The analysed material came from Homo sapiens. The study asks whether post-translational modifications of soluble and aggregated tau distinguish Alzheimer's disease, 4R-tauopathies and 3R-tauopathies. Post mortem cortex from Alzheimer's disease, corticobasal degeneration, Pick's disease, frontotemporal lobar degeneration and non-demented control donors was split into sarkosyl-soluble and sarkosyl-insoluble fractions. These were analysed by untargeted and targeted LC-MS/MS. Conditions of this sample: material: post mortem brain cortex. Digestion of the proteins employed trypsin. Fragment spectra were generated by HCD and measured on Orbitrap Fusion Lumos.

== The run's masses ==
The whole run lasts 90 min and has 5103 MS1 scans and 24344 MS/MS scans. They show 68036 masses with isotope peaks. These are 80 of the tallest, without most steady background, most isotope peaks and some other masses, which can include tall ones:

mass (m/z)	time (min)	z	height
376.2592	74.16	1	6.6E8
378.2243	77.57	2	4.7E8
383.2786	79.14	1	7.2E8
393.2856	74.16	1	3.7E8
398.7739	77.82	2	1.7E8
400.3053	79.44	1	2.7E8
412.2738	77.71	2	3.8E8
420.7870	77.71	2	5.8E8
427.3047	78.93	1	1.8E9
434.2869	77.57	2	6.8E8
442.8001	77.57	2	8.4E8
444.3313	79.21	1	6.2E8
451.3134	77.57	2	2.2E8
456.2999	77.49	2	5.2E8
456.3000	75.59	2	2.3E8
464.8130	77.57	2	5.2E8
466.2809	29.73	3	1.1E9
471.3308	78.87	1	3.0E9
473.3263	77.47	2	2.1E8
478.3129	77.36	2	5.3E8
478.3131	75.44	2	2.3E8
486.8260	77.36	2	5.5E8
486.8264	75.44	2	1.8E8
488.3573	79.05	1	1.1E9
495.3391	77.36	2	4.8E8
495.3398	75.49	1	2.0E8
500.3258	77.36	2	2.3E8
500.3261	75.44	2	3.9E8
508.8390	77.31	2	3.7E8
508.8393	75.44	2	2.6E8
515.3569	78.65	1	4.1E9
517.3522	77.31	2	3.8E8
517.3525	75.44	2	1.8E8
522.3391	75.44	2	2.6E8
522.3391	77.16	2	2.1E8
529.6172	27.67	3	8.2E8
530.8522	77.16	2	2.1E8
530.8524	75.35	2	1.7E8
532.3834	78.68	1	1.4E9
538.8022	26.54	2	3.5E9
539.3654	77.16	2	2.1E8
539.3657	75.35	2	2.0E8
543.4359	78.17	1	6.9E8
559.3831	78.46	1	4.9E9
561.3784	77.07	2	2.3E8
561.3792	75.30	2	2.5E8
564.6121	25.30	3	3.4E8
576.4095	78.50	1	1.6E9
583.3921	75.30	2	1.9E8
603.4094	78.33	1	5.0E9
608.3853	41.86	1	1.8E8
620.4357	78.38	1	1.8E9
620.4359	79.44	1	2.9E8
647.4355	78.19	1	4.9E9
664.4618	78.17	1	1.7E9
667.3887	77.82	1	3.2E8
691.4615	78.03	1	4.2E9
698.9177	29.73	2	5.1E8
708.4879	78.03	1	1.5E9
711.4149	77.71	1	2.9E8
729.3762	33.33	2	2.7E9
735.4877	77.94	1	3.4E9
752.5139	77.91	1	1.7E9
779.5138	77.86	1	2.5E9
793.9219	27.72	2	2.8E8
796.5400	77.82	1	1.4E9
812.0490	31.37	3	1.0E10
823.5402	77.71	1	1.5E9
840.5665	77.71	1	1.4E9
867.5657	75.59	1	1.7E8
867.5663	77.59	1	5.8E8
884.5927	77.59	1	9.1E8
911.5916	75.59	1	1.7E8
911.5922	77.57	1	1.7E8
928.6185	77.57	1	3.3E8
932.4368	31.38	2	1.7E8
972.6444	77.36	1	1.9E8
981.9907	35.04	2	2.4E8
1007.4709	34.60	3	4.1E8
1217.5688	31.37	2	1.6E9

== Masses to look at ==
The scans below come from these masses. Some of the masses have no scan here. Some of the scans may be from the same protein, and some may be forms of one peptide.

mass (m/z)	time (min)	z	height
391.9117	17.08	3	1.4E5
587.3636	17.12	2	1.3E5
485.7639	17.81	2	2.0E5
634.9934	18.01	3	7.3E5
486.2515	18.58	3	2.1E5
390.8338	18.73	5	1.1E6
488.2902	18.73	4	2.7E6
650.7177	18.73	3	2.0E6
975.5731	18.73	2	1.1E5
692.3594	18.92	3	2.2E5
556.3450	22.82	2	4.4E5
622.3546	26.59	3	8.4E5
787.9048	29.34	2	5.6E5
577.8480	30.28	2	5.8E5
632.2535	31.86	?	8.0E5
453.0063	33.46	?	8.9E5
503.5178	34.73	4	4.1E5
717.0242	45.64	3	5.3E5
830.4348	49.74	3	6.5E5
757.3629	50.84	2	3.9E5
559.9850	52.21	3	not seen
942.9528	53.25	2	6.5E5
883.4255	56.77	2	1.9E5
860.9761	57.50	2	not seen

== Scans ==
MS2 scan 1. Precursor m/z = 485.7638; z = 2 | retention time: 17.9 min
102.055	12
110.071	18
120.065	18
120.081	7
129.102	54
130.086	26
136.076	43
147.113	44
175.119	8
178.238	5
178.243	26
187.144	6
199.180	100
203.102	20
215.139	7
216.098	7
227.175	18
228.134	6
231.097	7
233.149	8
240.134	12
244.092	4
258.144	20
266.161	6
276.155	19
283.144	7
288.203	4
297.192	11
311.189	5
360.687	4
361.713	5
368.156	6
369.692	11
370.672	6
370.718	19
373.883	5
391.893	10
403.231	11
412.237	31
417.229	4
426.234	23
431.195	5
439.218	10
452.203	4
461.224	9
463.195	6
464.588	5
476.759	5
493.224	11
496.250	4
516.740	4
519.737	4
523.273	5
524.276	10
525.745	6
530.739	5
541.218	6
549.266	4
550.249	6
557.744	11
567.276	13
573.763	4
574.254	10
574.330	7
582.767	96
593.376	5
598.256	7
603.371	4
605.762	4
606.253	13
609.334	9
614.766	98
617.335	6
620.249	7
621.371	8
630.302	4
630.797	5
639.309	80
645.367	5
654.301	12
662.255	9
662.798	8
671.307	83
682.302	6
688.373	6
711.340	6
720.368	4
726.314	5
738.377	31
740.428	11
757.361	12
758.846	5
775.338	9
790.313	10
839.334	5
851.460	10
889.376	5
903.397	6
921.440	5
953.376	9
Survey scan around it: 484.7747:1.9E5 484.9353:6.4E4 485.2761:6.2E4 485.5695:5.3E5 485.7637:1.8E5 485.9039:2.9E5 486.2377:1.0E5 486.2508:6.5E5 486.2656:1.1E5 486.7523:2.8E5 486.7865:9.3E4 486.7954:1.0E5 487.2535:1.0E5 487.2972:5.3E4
Top hit: TEHKLEIT 0.95
From: Ubiquitin-like modifier-activating enzyme 1 (UBA1, P22314)
Peak labels:
ion	m/z
y1	120.065
y2	233.149
y5	603.371
y6	740.428
y6^2	370.718
b2	231.097
b3	368.156
b4	496.250
b5	609.334
b6	738.377
b6^2	369.692
b7	851.460
b7^2	426.234
y1-H2O	102.055
y2-H2O	215.139
y6-H2O^2	361.713
b6-H2O	720.368
b6-H2O^2	360.687
b7-H2O^2	417.229
a2	203.102
precursor-H2O^2	476.759
immonium H	110.071

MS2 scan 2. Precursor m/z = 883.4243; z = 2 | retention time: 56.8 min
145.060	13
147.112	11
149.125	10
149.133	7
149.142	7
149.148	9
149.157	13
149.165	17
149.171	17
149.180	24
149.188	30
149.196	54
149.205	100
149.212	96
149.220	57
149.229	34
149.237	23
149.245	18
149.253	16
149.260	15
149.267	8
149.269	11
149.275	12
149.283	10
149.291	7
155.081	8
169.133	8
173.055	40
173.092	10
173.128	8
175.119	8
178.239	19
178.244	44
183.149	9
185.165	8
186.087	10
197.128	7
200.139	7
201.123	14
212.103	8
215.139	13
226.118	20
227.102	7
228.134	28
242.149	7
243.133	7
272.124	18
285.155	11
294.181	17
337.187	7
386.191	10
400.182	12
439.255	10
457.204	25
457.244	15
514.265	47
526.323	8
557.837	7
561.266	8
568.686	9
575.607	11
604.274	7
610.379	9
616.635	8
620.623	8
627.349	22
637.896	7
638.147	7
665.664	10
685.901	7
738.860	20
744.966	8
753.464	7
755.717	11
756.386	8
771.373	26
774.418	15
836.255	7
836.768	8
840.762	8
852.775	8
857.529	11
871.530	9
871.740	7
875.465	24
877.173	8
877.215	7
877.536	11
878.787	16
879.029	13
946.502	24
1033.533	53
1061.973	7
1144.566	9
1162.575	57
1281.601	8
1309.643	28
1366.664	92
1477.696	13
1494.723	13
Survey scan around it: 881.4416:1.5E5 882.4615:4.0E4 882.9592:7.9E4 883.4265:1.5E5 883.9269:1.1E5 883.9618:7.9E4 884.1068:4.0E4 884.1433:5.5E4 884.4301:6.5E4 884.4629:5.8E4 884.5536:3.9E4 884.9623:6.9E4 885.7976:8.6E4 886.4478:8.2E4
Top hit: (+43.01)-EVQGFESATFLGYFK 0.90
From: Gelsolin (GSN, P06396)
Peak labels:
ion	m/z
y1	147.112
y2	294.181
y3	457.244
y4	514.265
y5	627.349
y6	774.418
y7	875.465
y8	946.502
y9	1033.533
y10	1162.575
y11	1309.643
y12	1366.664
y13	1494.723
b1	173.055
b2	272.124
b3	400.182
b4	457.204
b5	604.274
y10-H2O	1144.566
y13-NH3	1477.696
y13-H2O^2	738.860
a1	145.060
internal VQG	285.155

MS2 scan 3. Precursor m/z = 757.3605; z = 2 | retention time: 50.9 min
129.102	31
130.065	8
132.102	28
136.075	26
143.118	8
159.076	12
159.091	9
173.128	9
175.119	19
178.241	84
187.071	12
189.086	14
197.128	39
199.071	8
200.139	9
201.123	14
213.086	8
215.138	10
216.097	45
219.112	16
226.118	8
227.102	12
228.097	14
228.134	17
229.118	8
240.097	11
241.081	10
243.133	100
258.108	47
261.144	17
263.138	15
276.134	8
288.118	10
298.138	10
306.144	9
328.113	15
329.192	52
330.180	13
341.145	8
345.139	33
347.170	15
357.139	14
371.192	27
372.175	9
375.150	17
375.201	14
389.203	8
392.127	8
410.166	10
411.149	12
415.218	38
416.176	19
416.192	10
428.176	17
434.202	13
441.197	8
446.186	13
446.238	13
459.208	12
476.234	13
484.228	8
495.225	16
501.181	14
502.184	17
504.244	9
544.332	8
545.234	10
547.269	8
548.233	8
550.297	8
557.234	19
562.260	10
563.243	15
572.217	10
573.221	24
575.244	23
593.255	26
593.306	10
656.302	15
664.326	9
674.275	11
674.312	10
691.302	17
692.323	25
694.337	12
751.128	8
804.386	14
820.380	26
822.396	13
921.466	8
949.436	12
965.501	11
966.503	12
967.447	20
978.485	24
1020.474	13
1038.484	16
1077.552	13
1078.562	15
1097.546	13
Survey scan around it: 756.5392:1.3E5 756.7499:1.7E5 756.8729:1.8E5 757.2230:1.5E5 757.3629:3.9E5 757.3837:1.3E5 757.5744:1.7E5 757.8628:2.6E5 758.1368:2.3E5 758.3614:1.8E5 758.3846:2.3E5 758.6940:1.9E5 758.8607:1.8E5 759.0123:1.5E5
Top hit: STGEAFVQFASQEI 0.99
From: Heterogeneous nuclear ribonucleoprotein H (HNRNPH1, P31943) (or a close relative)
Peak labels:
ion	m/z
y1	132.102
y2	261.144
y3	389.203
y4	476.234
y5	547.269
y6	694.337
y7	822.396
y8	921.466
b2	189.086
b4	375.150
b5	446.186
b6	593.255
b7	692.323
b8	820.380
b9	967.447
b10	1038.484
y2-H2O	243.133
y3-H2O	371.192
y3-NH3	372.175
y4-NH3	459.208
y7-H2O	804.386
b3-H2O	228.097
b4-H2O	357.139
b5-H2O	428.176
b6-H2O	575.244
b7-H2O	674.312
b9-H2O	949.436
b10-H2O	1020.474
a7	664.326
internal GEA-H2O	240.097
internal GEA	258.108
internal TGE	288.118
internal FAS	306.144
internal SQE	345.139
internal QFA	347.170
internal FVQ	375.201
internal ASQE	416.176
internal QFAS	434.202
internal AFVQ	446.238

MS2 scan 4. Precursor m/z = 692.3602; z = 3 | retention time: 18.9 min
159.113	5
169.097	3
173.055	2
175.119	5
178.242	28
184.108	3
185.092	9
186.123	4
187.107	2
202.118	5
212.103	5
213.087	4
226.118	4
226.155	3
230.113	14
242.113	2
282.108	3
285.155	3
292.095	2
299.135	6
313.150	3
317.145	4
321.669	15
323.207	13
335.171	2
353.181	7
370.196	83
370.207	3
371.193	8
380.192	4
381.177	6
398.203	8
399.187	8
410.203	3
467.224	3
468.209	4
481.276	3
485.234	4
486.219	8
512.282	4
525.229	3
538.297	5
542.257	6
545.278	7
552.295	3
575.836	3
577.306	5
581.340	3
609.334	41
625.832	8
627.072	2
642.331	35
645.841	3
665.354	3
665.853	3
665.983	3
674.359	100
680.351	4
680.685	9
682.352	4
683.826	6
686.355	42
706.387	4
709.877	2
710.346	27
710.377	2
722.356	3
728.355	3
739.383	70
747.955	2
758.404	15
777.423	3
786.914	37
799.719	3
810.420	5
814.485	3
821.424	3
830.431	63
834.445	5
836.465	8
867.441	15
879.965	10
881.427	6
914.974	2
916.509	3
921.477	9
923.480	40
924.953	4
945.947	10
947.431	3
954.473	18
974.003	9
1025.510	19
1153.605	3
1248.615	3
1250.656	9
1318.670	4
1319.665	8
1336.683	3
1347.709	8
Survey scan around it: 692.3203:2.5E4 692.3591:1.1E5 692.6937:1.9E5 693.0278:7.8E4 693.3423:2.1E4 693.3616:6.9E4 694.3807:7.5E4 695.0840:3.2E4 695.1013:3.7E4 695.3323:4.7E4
Top hit: QTSVSGPAPPKASGAPPGGQQR 0.99
From: Synapsin-1 (SYN1, P17600)
Peak labels:
ion	m/z
y1	175.119
y5	545.278
y6	642.331
y6^2	321.669
y7	739.383
y7^2	370.196
y8	810.420
y9	867.441
y10	954.473
y11	1025.510
y12	1153.605
y12^2	577.306
y13	1250.656
y13^2	625.832
y14	1347.709
y14^2	674.359
y15^2	709.877
y16^2	758.404
y17^2	786.914
y18^2	830.431
y19^2	879.965
y20^2	923.480
y21^2	974.003
b2	230.113
b3	317.145
b8	728.355
b15	1336.683
y7-NH3	722.356
y14-H2O^2	665.354
y18-H2O^2	821.424
y20-NH3^2	914.974
b2-H2O	212.103
b2-NH3	213.087
b3-H2O	299.135
b4-H2O	398.203
b4-NH3	399.187
b5-H2O	485.234
b5-NH3	486.219
b6-H2O	542.257
b8-H2O	710.346
b12-H2O^2	552.295
b14-NH3	1248.615
b15-H2O	1318.670
b15-NH3	1319.665
a2	202.118
precursor-H2O^3	686.355
internal SV-CO	159.113
internal PA	169.097
internal SV	187.107
internal GPA	226.118
internal PK	226.155
internal SGP	242.113
internal SGPA	313.150
internal PPK	323.207
internal PPKAS	481.276
internal PKASGA	512.282
internal PPKASG	538.297
y14-H2O^2 M+1	665.853
y15^2 M+1	710.377

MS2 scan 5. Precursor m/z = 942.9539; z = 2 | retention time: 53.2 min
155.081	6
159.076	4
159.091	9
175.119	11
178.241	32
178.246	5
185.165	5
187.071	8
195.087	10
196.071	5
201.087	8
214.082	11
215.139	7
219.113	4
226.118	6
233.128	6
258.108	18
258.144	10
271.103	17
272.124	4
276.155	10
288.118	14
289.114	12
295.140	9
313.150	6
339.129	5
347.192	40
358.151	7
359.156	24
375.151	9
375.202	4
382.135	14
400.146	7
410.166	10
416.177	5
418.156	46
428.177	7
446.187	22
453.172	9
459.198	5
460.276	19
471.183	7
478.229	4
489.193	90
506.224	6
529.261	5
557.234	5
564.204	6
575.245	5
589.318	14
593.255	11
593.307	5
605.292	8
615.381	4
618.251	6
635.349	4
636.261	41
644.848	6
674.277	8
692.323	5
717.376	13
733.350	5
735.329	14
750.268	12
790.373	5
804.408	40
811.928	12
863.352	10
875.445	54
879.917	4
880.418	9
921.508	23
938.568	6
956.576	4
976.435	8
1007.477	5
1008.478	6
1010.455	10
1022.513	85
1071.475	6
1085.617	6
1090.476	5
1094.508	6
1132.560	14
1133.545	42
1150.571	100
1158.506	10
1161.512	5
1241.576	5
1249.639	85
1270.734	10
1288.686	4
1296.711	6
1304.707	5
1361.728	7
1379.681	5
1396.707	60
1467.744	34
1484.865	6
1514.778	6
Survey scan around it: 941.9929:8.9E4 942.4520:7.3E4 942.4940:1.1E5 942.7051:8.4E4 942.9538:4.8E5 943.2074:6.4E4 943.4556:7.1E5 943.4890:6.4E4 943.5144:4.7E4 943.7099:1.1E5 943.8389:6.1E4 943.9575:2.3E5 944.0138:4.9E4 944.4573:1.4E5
Top hit: (+43.01)-STGEAFVQFASQEIAEK 0.85 or anything else 0.15
From: Heterogeneous nuclear ribonucleoprotein H (HNRNPH1, P31943) (or a close relative)
Peak labels:
ion	m/z
y2	276.155
y3	347.192
y4	460.276
y5	589.318
y6	717.376
y7	804.408
y8	875.445
y9	1022.513
y10	1150.571
y11	1249.639
y12	1396.707
y13	1467.744
b3	289.114
b4	418.156
b5	489.193
b6	636.261
b7	735.329
b9	1010.455
y2-H2O	258.144
y10-H2O	1132.560
y10-NH3	1133.545
y12-NH3	1379.681
b2-H2O	214.082
b3-H2O	271.103
b4-H2O	400.146
b5-H2O	471.183
b6-H2O	618.251
internal TG	159.076
internal GE	187.071
internal EA	201.087
internal AF	219.113
internal QE	258.108
internal TGE	288.118
internal TGEA	359.156
internal FVQ	375.202
internal ASQE	416.177

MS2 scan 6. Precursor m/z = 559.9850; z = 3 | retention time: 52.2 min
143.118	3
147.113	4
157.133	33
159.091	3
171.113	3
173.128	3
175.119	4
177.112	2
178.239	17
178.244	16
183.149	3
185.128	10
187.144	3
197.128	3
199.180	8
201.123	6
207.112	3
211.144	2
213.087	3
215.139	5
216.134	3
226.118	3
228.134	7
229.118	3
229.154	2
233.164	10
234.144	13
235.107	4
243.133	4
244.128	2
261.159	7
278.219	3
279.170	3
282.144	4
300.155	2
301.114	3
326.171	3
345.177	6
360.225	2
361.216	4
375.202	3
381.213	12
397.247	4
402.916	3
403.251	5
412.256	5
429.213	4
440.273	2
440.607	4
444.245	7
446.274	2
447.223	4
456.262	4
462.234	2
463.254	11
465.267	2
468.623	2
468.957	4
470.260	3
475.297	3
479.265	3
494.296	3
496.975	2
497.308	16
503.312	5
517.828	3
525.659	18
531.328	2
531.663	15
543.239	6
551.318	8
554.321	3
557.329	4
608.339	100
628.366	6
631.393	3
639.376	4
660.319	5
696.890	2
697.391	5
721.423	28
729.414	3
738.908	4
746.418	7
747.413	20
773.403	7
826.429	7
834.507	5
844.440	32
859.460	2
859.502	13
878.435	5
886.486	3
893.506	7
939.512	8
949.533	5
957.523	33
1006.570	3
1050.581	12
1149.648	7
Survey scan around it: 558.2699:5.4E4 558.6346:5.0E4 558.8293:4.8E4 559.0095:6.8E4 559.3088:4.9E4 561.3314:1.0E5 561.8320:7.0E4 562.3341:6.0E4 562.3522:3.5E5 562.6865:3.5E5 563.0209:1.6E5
Top hit: ALTDKVTDLLGGLFSK 0.99
From: Mitochondrial import inner membrane translocase subunit TIM44 (TIMM44, O43615)
Peak labels:
ion	m/z
y1	147.113
y2	234.144
y3	381.213
y4	494.296
y5	551.318
y6	608.339
y7	721.423
y7^2	361.216
y8	834.507
y9	949.533
y10	1050.581
y11	1149.648
y12^2	639.376
y13^2	696.890
y14^2	747.413
b2	185.128
b6	628.366
b7	729.414
b8	844.440
b9	957.523
b9^2	479.265
y2-H2O	216.134
b8-H2O	826.429
b9-H2O	939.512
b9-H2O^2	470.260
a2	157.133
internal LG-CO	143.118
internal LG	171.113
internal VT-CO	173.128
internal LT-CO	187.144
internal LT-H2O	197.128
internal VT	201.123
internal FS-CO	207.112
internal LT	215.139
internal LGG	228.134
internal DL	229.118
internal LF-CO	233.164
internal FS	235.107
internal DK	244.128
internal LF	261.159
internal TDK	345.177
internal GGLF	375.202
internal TDKV	444.245

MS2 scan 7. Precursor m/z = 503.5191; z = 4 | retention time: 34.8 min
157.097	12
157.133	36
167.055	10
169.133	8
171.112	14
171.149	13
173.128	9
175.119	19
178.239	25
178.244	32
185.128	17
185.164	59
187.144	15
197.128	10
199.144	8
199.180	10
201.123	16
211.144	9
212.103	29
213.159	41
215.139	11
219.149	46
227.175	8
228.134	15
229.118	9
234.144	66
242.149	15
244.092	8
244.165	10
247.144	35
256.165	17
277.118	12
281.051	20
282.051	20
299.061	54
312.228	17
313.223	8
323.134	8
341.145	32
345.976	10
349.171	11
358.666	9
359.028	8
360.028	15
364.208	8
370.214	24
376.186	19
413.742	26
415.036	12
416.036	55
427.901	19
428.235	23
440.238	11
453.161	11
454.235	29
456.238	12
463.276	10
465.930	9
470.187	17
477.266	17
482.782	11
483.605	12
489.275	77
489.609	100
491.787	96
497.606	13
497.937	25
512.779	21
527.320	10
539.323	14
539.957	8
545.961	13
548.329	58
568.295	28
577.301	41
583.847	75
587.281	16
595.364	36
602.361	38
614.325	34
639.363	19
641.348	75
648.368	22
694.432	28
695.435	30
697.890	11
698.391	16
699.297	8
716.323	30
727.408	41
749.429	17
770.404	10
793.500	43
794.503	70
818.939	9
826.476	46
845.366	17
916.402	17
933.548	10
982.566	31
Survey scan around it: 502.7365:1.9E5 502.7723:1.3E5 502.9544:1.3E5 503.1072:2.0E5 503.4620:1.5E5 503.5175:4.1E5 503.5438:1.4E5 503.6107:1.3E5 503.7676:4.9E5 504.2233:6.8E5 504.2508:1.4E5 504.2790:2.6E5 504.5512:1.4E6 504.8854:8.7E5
Top hit: VFEPNEEALGVVLHKDSK 0.99
From: Mitochondrial import inner membrane translocase subunit TIM44 (TIMM44, O43615)
Peak labels:
ion	m/z
y2	234.144
y3	349.171
y4	477.266
y5	614.325
y6	727.408
y6^2	364.208
y7	826.476
y7^2	413.742
y8^2	463.276
y9	982.566
y9^2	491.787
y10^2	548.329
y11^2	583.847
y12^2	648.368
y15^3	545.961
b2	247.144
b3	376.186
b5	587.281
b6	716.323
b7	845.366
b8	916.402
y9-H2O^2	482.782
y10-H2O^2	539.323
y12-H2O^2	639.363
b6-NH3	699.297
a2	219.149
internal ALG	242.149
internal GVV	256.165
internal VVL	312.228
internal EPN-H2O	323.134
internal EPN	341.145
internal EPNE	470.187

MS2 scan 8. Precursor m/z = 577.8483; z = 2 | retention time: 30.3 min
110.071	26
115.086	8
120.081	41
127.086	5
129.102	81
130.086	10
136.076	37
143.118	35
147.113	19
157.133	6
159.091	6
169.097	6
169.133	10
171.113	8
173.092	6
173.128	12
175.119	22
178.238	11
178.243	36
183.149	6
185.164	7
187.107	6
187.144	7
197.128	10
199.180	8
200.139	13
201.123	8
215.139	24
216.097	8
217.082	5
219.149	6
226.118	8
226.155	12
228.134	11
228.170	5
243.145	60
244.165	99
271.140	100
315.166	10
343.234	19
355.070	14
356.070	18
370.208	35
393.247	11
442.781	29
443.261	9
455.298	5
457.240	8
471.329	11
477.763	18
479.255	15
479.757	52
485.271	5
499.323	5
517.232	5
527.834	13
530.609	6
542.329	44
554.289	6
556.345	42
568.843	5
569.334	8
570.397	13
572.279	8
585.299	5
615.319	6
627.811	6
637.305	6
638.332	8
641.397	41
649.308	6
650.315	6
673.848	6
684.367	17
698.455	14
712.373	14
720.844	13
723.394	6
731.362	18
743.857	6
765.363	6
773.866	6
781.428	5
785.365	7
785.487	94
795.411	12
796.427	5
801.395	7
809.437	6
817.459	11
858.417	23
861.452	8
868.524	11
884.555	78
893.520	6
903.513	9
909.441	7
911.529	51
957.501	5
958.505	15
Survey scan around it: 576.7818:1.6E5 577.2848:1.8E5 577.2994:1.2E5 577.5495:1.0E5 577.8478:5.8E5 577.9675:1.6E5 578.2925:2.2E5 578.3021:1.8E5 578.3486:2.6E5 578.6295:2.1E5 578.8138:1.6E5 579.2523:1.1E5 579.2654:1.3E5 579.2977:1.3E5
Top hit: (+43.01)-GGIVSQVKVPK 0.85 or anything else 0.15
From: Ubiquitin-like modifier-activating enzyme 1 (UBA1, P22314)
Peak labels:
ion	m/z
y1	147.113
y2	244.165
y3	343.234
y4	471.329
y5	570.397
y6	698.455
y7	785.487
y7^2	393.247
y8	884.555
y8^2	442.781
y9^2	499.323
y10^2	527.834
b3	271.140
b4	370.208
b5	457.240
b6	585.299
b7	684.367
b9	911.529
y1-H2O	129.102
y1-NH3	130.086
y2-H2O	226.155
b9-H2O	893.520
a3	243.145
precursor-H2O^2	568.843
precursor-NH3^2	569.334
internal GI-CO	143.118
internal VS-H2O	169.097
internal VP-CO	169.133
internal GI	171.113
internal VS	187.107
internal VP	197.128
internal QV-CO	200.139
internal SQ	216.097
internal QV	228.134
internal VK	228.170
internal VSQ	315.166
internal SQVK	443.261
internal QVKV	455.298

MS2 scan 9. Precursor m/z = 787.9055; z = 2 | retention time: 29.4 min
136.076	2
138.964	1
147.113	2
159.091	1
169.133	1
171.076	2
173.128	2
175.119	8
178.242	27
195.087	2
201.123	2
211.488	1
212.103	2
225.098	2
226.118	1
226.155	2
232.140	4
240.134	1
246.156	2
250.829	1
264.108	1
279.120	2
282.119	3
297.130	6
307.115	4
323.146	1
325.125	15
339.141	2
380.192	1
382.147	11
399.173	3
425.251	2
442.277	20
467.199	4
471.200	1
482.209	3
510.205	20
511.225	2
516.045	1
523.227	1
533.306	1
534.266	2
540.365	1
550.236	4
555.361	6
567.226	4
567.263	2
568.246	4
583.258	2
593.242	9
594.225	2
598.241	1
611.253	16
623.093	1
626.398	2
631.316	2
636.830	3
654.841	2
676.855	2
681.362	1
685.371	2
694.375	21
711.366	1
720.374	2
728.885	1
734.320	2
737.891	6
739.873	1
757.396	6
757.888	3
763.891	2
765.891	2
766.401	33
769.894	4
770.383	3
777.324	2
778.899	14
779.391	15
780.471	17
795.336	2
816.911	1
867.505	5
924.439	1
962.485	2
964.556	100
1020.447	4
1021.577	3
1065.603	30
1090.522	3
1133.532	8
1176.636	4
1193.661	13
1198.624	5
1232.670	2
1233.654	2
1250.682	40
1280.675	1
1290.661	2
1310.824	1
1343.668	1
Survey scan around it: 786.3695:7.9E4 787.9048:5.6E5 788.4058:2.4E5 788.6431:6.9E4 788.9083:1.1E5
Top hit: (+43.01)-GSHGQTPSPGALPLGR 0.85 or anything else 0.15
From: Synapsin-1 (SYN1, P17600)
Peak labels:
ion	m/z
y1	175.119
y2	232.140
y4	442.277
y5	555.361
y6	626.398
y8	780.471
y9	867.505
y10	964.556
y11	1065.603
y11^2	533.306
y12	1193.661
y13	1250.682
y14^2	694.375
y15^2	737.891
b3	325.125
b4	382.147
b5	510.205
b6	611.253
b8	795.336
b11	1020.447
b12	1133.532
b14	1343.668
y4-NH3	425.251
y12-NH3	1176.636
y13-H2O	1232.670
y13-NH3	1233.654
y14-H2O^2	685.371
y15-H2O^2	728.885
b3-H2O	307.115
b6-H2O	593.242
b6-NH3	594.225
b8-H2O	777.324
a3	297.130
a5	482.209
a6	583.258
precursor-H2O^2	778.899
precursor-NH3^2	779.391
internal HG	195.087
internal SH	225.098
internal PGA	226.118
internal SHG-H2O	264.108
internal SHG	282.119
internal HGQ	323.146

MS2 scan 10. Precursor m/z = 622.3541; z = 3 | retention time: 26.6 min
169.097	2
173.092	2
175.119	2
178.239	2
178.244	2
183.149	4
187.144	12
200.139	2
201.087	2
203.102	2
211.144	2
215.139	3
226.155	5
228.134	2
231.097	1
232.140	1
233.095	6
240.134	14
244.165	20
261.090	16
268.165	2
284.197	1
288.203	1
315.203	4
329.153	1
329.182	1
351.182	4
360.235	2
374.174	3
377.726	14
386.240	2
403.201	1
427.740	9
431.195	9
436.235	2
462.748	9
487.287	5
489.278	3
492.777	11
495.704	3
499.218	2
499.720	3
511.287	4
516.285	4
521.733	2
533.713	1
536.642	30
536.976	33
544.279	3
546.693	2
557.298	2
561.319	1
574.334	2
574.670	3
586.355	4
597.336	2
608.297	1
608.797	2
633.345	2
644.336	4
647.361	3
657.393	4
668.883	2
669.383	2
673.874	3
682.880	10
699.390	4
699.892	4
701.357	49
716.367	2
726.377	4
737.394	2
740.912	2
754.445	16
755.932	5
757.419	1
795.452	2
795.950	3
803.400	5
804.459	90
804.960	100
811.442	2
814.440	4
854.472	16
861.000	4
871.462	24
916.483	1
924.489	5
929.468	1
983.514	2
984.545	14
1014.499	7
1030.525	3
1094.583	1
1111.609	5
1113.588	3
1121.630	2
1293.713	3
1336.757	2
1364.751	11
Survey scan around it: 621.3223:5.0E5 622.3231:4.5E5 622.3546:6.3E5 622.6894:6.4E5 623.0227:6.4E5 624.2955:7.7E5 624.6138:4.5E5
Top hit: (+43.01)-TIPITREEKPAVTAAPK 0.90
From: Alpha-crystallin B chain (CRYAB, P02511)
Peak labels:
ion	m/z
y2	244.165
y3	315.203
y4	386.240
y5	487.287
y6	586.355
y7	657.393
y8	754.445
y8^2	377.726
y13^2	699.390
y14^2	755.932
y15^2	804.459
y15^3	536.642
y16^2	861.000
y16^3	574.334
b7	854.472
b7^2	427.740
b8	983.514
b9	1111.609
b15^2	811.442
y2-H2O	226.155
y15-H2O^2	795.452
y15-NH3^2	795.950
b2-H2O	240.134
b9-NH3	1094.583
internal PAV	268.165
internal PAVTAA	511.287
internal PITRE	597.336
internal PITREE	726.377
y15^3 M+1	536.976
y16^3 M+1	574.670
y13^2 M+1	699.892
y15^2 M+1	804.960

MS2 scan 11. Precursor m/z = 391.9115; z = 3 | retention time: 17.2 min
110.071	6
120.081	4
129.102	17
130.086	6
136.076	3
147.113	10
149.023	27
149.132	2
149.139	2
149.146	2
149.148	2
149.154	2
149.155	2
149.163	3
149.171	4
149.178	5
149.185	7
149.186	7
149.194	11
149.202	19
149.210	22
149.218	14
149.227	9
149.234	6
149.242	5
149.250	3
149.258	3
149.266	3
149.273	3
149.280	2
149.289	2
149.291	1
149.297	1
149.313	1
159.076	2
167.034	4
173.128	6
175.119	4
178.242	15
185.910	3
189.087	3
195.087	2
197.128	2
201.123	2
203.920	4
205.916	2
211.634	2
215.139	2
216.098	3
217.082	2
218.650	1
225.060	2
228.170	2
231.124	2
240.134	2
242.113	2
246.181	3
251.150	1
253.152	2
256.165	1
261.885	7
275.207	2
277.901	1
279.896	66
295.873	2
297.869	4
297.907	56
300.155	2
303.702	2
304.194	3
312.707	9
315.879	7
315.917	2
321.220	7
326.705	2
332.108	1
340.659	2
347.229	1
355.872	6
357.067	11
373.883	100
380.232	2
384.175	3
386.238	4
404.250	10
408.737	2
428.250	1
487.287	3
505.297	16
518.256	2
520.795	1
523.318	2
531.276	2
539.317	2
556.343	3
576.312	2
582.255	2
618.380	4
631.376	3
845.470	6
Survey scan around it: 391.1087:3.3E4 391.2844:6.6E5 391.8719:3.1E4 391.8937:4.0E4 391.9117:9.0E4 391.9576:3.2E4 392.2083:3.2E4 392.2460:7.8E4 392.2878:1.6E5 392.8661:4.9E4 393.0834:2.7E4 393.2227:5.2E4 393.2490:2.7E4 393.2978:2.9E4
Top hit: KKLGELTGTVK 0.90
From: Mitochondrial import inner membrane translocase subunit TIM44 (TIMM44, O43615)
Peak labels:
ion	m/z
y1	147.113
y2	246.181
y3	347.229
y4	404.250
y5	505.297
y5^2	253.152
y6	618.380
y10^2	523.318
b2^2	129.102
b5	556.343
y1-NH3	130.086
y2-H2O	228.170
y5-H2O	487.287
b5-NH3	539.317
b6-NH3^2	326.705
precursor-NH3^3	386.238

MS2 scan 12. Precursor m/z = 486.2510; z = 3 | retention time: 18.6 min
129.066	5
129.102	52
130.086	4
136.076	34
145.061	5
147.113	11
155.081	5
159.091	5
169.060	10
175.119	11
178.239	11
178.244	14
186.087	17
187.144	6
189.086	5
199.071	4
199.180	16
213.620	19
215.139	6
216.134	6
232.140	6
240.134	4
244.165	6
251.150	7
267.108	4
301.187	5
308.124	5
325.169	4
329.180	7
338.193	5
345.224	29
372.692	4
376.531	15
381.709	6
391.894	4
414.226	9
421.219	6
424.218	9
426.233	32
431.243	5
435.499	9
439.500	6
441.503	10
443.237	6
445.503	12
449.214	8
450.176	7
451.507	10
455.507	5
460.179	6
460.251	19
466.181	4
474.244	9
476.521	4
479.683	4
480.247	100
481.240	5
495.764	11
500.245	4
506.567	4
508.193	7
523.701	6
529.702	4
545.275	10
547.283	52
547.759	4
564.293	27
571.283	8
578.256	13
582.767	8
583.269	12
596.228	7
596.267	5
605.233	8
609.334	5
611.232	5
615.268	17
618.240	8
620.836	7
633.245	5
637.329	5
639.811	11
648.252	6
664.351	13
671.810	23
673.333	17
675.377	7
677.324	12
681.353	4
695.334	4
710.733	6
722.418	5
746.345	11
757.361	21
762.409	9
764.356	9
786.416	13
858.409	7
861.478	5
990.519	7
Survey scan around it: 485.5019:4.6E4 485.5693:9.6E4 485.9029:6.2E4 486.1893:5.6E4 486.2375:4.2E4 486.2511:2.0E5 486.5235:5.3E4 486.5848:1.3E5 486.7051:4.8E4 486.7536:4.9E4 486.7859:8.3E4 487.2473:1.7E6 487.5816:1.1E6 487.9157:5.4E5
Top hit: ESLHEVSKSDLGR 0.99
From: Mitochondrial import inner membrane translocase subunit TIM44 (TIMM44, O43615)
Peak labels:
ion	m/z
y1	175.119
y2	232.140
y3	345.224
y4	460.251
y5	547.283
y6	675.377
y6^2	338.193
y7	762.409
y7^2	381.709
y8	861.478
y8^2	431.243
y9	990.519
y9^2	495.764
y10^2	564.293
y10^3	376.531
y11^2	620.836
y11^3	414.226
y12^2	664.351
y12^3	443.237
b5	596.267
b6	695.334
b2-H2O	199.071
b4-H2O	449.214
b5-H2O	578.256
b6-H2O	677.324
b7-H2O	764.356
b10-H2O^2	547.759
a2	189.086
precursor-H2O^3	480.247

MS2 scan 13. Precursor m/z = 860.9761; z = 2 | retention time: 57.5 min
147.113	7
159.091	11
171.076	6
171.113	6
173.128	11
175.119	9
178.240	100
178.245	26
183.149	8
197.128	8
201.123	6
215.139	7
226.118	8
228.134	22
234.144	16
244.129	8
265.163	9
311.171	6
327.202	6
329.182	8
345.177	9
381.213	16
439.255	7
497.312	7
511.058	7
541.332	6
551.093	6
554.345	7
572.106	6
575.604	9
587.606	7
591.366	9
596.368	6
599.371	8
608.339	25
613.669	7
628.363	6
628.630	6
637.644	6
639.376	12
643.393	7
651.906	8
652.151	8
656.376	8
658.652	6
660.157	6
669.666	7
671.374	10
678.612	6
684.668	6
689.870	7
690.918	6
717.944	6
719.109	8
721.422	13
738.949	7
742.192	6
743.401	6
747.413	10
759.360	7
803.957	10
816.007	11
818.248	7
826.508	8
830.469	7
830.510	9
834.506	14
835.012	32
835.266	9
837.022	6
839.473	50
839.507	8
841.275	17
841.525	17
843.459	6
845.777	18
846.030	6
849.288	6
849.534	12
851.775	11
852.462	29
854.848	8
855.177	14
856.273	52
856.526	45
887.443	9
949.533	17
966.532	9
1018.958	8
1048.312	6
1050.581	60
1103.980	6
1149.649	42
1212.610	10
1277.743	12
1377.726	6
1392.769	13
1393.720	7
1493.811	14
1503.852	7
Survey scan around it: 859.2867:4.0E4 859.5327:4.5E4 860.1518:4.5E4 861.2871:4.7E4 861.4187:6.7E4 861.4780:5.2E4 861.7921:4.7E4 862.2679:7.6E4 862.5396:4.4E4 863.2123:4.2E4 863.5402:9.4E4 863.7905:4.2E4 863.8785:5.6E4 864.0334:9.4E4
Relative to scan 6, this peptide measures about 43.00 Da heavier. The peaks in common include scan 6's y6, y7, y8, y9, y10, y11, y12^2 and y14^2. Moved by the same mass: that scan's b2 to 228.134, b6 to 671.374, b8 to 887.443.
Top hit: (+43.01)-ALTDKVTDLLGGLFSK 0.85 or anything else 0.15
From: Mitochondrial import inner membrane translocase subunit TIM44 (TIMM44, O43615)
Peak labels:
ion	m/z
y1	147.113
y2	234.144
y3	381.213
y6	608.339
y7	721.422
y8	834.506
y9	949.533
y10	1050.581
y11	1149.649
y12	1277.743
y12^2	639.376
y13	1392.769
y14	1493.811
y14^2	747.413
y15^2	803.957
b2	228.134
b3	329.182
b6	671.374
b8	887.443
b3-H2O	311.171
precursor-NH3^2	852.462
internal TDK	345.177

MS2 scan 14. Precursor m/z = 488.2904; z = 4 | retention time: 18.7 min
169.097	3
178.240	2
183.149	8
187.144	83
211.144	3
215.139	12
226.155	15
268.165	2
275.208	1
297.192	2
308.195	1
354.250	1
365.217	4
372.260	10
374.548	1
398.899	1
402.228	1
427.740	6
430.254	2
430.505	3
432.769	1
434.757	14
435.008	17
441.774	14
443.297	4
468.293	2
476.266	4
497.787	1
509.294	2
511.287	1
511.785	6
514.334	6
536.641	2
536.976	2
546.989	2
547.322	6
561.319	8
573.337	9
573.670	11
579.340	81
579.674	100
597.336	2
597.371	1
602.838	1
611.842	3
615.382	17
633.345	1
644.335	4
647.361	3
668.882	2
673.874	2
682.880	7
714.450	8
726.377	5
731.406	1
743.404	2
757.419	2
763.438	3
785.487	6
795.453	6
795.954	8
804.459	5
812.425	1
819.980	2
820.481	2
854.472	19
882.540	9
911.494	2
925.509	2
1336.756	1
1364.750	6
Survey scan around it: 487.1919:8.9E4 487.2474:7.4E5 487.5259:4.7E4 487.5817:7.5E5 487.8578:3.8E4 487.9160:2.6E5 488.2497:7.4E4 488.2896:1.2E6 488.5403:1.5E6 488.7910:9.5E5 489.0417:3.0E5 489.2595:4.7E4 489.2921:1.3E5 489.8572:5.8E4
Top hit: TIPITREEKPAVTAAPKK 0.99
From: Alpha-crystallin B chain (CRYAB, P02511)
Peak labels:
ion	m/z
y2	275.208
y3	372.260
y4	443.297
y5	514.334
y6	615.382
y6^2	308.195
y7	714.450
y8	785.487
y9	882.540
y9^2	441.774
y14^2	763.438
y14^3	509.294
y15^2	819.980
y15^3	546.989
y16^3	579.340
y16^4	434.757
b2	215.139
y3-H2O	354.250
y6-H2O	597.371
y9-H2O^2	432.769
a2	187.144
internal PA	169.097
internal IP-CO	183.149
internal IP	211.144
internal KP	226.155
internal PAV	268.165
internal KPA	297.192
internal PITR	468.293
internal PAVTAA	511.287
internal PITRE	597.336
internal PITREE	726.377
y16^4 M+1	435.008
y16^3 M+1	579.674
y15^2 M+1	820.481

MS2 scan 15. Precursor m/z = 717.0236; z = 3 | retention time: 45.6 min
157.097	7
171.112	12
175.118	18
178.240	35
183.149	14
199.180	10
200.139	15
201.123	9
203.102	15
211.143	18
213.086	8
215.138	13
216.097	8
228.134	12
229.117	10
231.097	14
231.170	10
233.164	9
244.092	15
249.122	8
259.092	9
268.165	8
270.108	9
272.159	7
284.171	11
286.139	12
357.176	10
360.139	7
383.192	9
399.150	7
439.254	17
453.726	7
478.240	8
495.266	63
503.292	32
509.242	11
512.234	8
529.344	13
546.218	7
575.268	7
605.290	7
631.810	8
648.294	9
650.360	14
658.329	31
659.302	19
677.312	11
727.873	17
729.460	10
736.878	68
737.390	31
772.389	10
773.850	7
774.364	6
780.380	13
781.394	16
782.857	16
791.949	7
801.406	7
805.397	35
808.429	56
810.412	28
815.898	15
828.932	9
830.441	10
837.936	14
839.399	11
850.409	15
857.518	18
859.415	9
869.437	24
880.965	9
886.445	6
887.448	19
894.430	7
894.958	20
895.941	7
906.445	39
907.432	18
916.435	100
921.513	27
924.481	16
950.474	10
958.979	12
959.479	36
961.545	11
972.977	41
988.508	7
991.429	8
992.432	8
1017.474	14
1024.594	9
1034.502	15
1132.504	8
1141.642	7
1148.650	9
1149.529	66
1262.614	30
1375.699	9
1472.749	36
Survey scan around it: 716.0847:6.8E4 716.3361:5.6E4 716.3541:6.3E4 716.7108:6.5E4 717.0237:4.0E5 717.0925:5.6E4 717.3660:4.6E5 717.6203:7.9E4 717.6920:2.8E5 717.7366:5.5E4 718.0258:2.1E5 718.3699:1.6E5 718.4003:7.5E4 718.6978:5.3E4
Top hit: LGTEEFPLIDQTFYPNHK 0.99
From: Synapsin-1 (SYN1, P17600)
Peak labels:
ion	m/z
y2	284.171
y4	495.266
y5	658.329
y6	805.397
y7	906.445
y7^2	453.726
y8	1034.502
y9	1149.529
y9^2	575.268
y10	1262.614
y10^2	631.810
y11	1375.699
y12	1472.749
y12^2	736.878
y13^2	810.412
b2	171.112
b3	272.159
b6	677.312
b7	774.364
b8	887.448
y4-NH3	478.240
y8-NH3	1017.474
y8-NH3^2	509.242
y9-NH3	1132.504
y12-H2O^2	727.873
y13-H2O^2	801.406
b4-H2O	383.192
b5-H2O	512.234
b6-H2O	659.302
b8-H2O	869.437
internal IDQ	357.176
internal TEE	360.139
internal PLID	439.254
Probably co-isolated: GPLPLSSQHRGDADQASNILASFGLSAR/4 at m/z 717.12, with y1 175.118, b3 268.165, y5 503.292, y6 650.360, y7 737.390, y8 808.429, y9 921.513

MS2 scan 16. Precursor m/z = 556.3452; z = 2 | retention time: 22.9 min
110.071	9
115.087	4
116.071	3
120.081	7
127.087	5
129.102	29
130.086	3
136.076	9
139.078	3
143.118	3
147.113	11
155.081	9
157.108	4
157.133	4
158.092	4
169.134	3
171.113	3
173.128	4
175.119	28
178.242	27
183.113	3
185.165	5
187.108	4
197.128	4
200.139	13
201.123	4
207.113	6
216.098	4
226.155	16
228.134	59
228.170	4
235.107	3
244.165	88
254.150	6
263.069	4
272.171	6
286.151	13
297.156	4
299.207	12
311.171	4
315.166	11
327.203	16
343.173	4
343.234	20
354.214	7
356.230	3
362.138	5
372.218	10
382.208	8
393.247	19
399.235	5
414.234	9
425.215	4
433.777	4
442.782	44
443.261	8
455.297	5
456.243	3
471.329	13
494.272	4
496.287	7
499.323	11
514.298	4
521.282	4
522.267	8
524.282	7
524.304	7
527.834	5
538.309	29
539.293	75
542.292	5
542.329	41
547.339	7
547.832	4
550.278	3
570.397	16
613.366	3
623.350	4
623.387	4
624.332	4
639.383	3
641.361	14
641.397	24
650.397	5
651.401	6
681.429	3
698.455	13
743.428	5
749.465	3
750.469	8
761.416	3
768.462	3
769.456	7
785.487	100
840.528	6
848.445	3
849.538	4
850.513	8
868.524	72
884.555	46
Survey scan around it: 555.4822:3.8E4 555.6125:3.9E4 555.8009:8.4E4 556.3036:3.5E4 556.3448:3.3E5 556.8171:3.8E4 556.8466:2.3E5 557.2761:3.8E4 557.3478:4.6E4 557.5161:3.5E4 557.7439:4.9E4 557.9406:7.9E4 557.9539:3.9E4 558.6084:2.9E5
Compared with scan 8, this peptide measures about 43.01 Da lighter. The peaks in common include that scan's y5, y6, y7, y7^2, y8, y8^2, y9^2 and y10^2. Moved by the same mass: that scan's b3 to 228.134, b4 to 327.203, b5 to 414.234, b6 to 542.292, b7 to 641.361.
Top hit: GGIVSQVKVPK 0.99
From: Ubiquitin-like modifier-activating enzyme 1 (UBA1, P22314)
Peak labels:
ion	m/z
y1	147.113
y2	244.165
y3	343.234
y4	471.329
y5	570.397
y6	698.455
y7	785.487
y7^2	393.247
y8	884.555
y8^2	442.782
y9^2	499.323
y10^2	527.834
b3	228.134
b4	327.203
b5	414.234
b6	542.292
b7	641.361
b8	769.456
b9	868.524
y1-H2O	129.102
y1-NH3	130.086
y2-H2O	226.155
y6-NH3	681.429
y7-NH3	768.462
y8-H2O^2	433.777
b6-H2O	524.282
b7-H2O	623.350
b7-NH3	624.332
b9-H2O	850.513
a3	200.139
a4	299.207
a6	514.298
a7	613.366
a9	840.528
precursor-H2O^2	547.339
precursor-NH3^2	547.832
internal GI-CO	143.118
internal VP-CO	169.134
internal GI	171.113
internal VS	187.108
internal VP	197.128
internal SQ	216.098
internal VK	228.170
internal VSQ-H2O	297.156
internal VSQ	315.166
internal QVK	356.230
internal SQVK	443.261
internal QVKV	455.297

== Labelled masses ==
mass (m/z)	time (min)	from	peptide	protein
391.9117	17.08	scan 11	KKLGELTGTVK	TIMM44
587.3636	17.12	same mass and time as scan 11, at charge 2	KKLGELTGTVK	TIMM44
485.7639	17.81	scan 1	TEHKLEIT	UBA1
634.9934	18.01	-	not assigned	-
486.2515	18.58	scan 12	ESLHEVSKSDLGR	TIMM44
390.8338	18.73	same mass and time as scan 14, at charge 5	TIPITREEKPAVTAAPKK	CRYAB
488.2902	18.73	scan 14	TIPITREEKPAVTAAPKK	CRYAB
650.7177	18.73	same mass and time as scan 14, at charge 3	TIPITREEKPAVTAAPKK	CRYAB
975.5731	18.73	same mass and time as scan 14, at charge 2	TIPITREEKPAVTAAPKK	CRYAB
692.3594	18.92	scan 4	QTSVSGPAPPKASGAPPGGQQR	SYN1
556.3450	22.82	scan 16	GGIVSQVKVPK	UBA1
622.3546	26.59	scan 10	(+43.01)-TIPITREEKPAVTAAPK	CRYAB
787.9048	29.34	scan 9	(+43.01)-GSHGQTPSPGALPLGR	SYN1
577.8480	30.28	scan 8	(+43.01)-GGIVSQVKVPK	UBA1
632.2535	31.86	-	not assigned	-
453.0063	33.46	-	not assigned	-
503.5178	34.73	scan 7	VFEPNEEALGVVLHKDSK	TIMM44
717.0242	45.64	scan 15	LGTEEFPLIDQTFYPNHK	SYN1
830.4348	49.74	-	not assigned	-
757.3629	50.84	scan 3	STGEAFVQFASQEI	HNRNPH1 (or a close relative)
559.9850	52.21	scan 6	ALTDKVTDLLGGLFSK	TIMM44
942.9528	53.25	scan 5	(+43.01)-STGEAFVQFASQEIAEK	HNRNPH1 (or a close relative)
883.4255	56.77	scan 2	(+43.01)-EVQGFESATFLGYFK	GSN
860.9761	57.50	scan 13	(+43.01)-ALTDKVTDLLGGLFSK	TIMM44

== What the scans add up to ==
- Scans 1, 8 and 16: 2 peptides of Ubiquitin-like modifier-activating enzyme 1 (UBA1, P22314). These scans cover residues 289-299 and 981-988 of its 1058 residues.
- Scans 3 and 5: 2 peptides of Heterogeneous nuclear ribonucleoprotein H (HNRNPH1, P31943). These scans cover residues 151-167 of its 449 residues. Each could also come from a close relative.
- Scans 4, 9 and 15: 3 peptides of Synapsin-1 (SYN1, P17600). These scans cover residues 239-256, 431-446 and 566-587 of its 705 residues.
- Scans 6, 7, 11, 12 and 13: 4 peptides of Mitochondrial import inner membrane translocase subunit TIM44 (TIMM44, O43615). These scans cover residues 120-143, 223-240 and 278-293 of its 452 residues.
- Scans 10 and 14: 2 peptides of Alpha-crystallin B chain (CRYAB, P02511). These scans cover residues 158-175 of its 175 residues.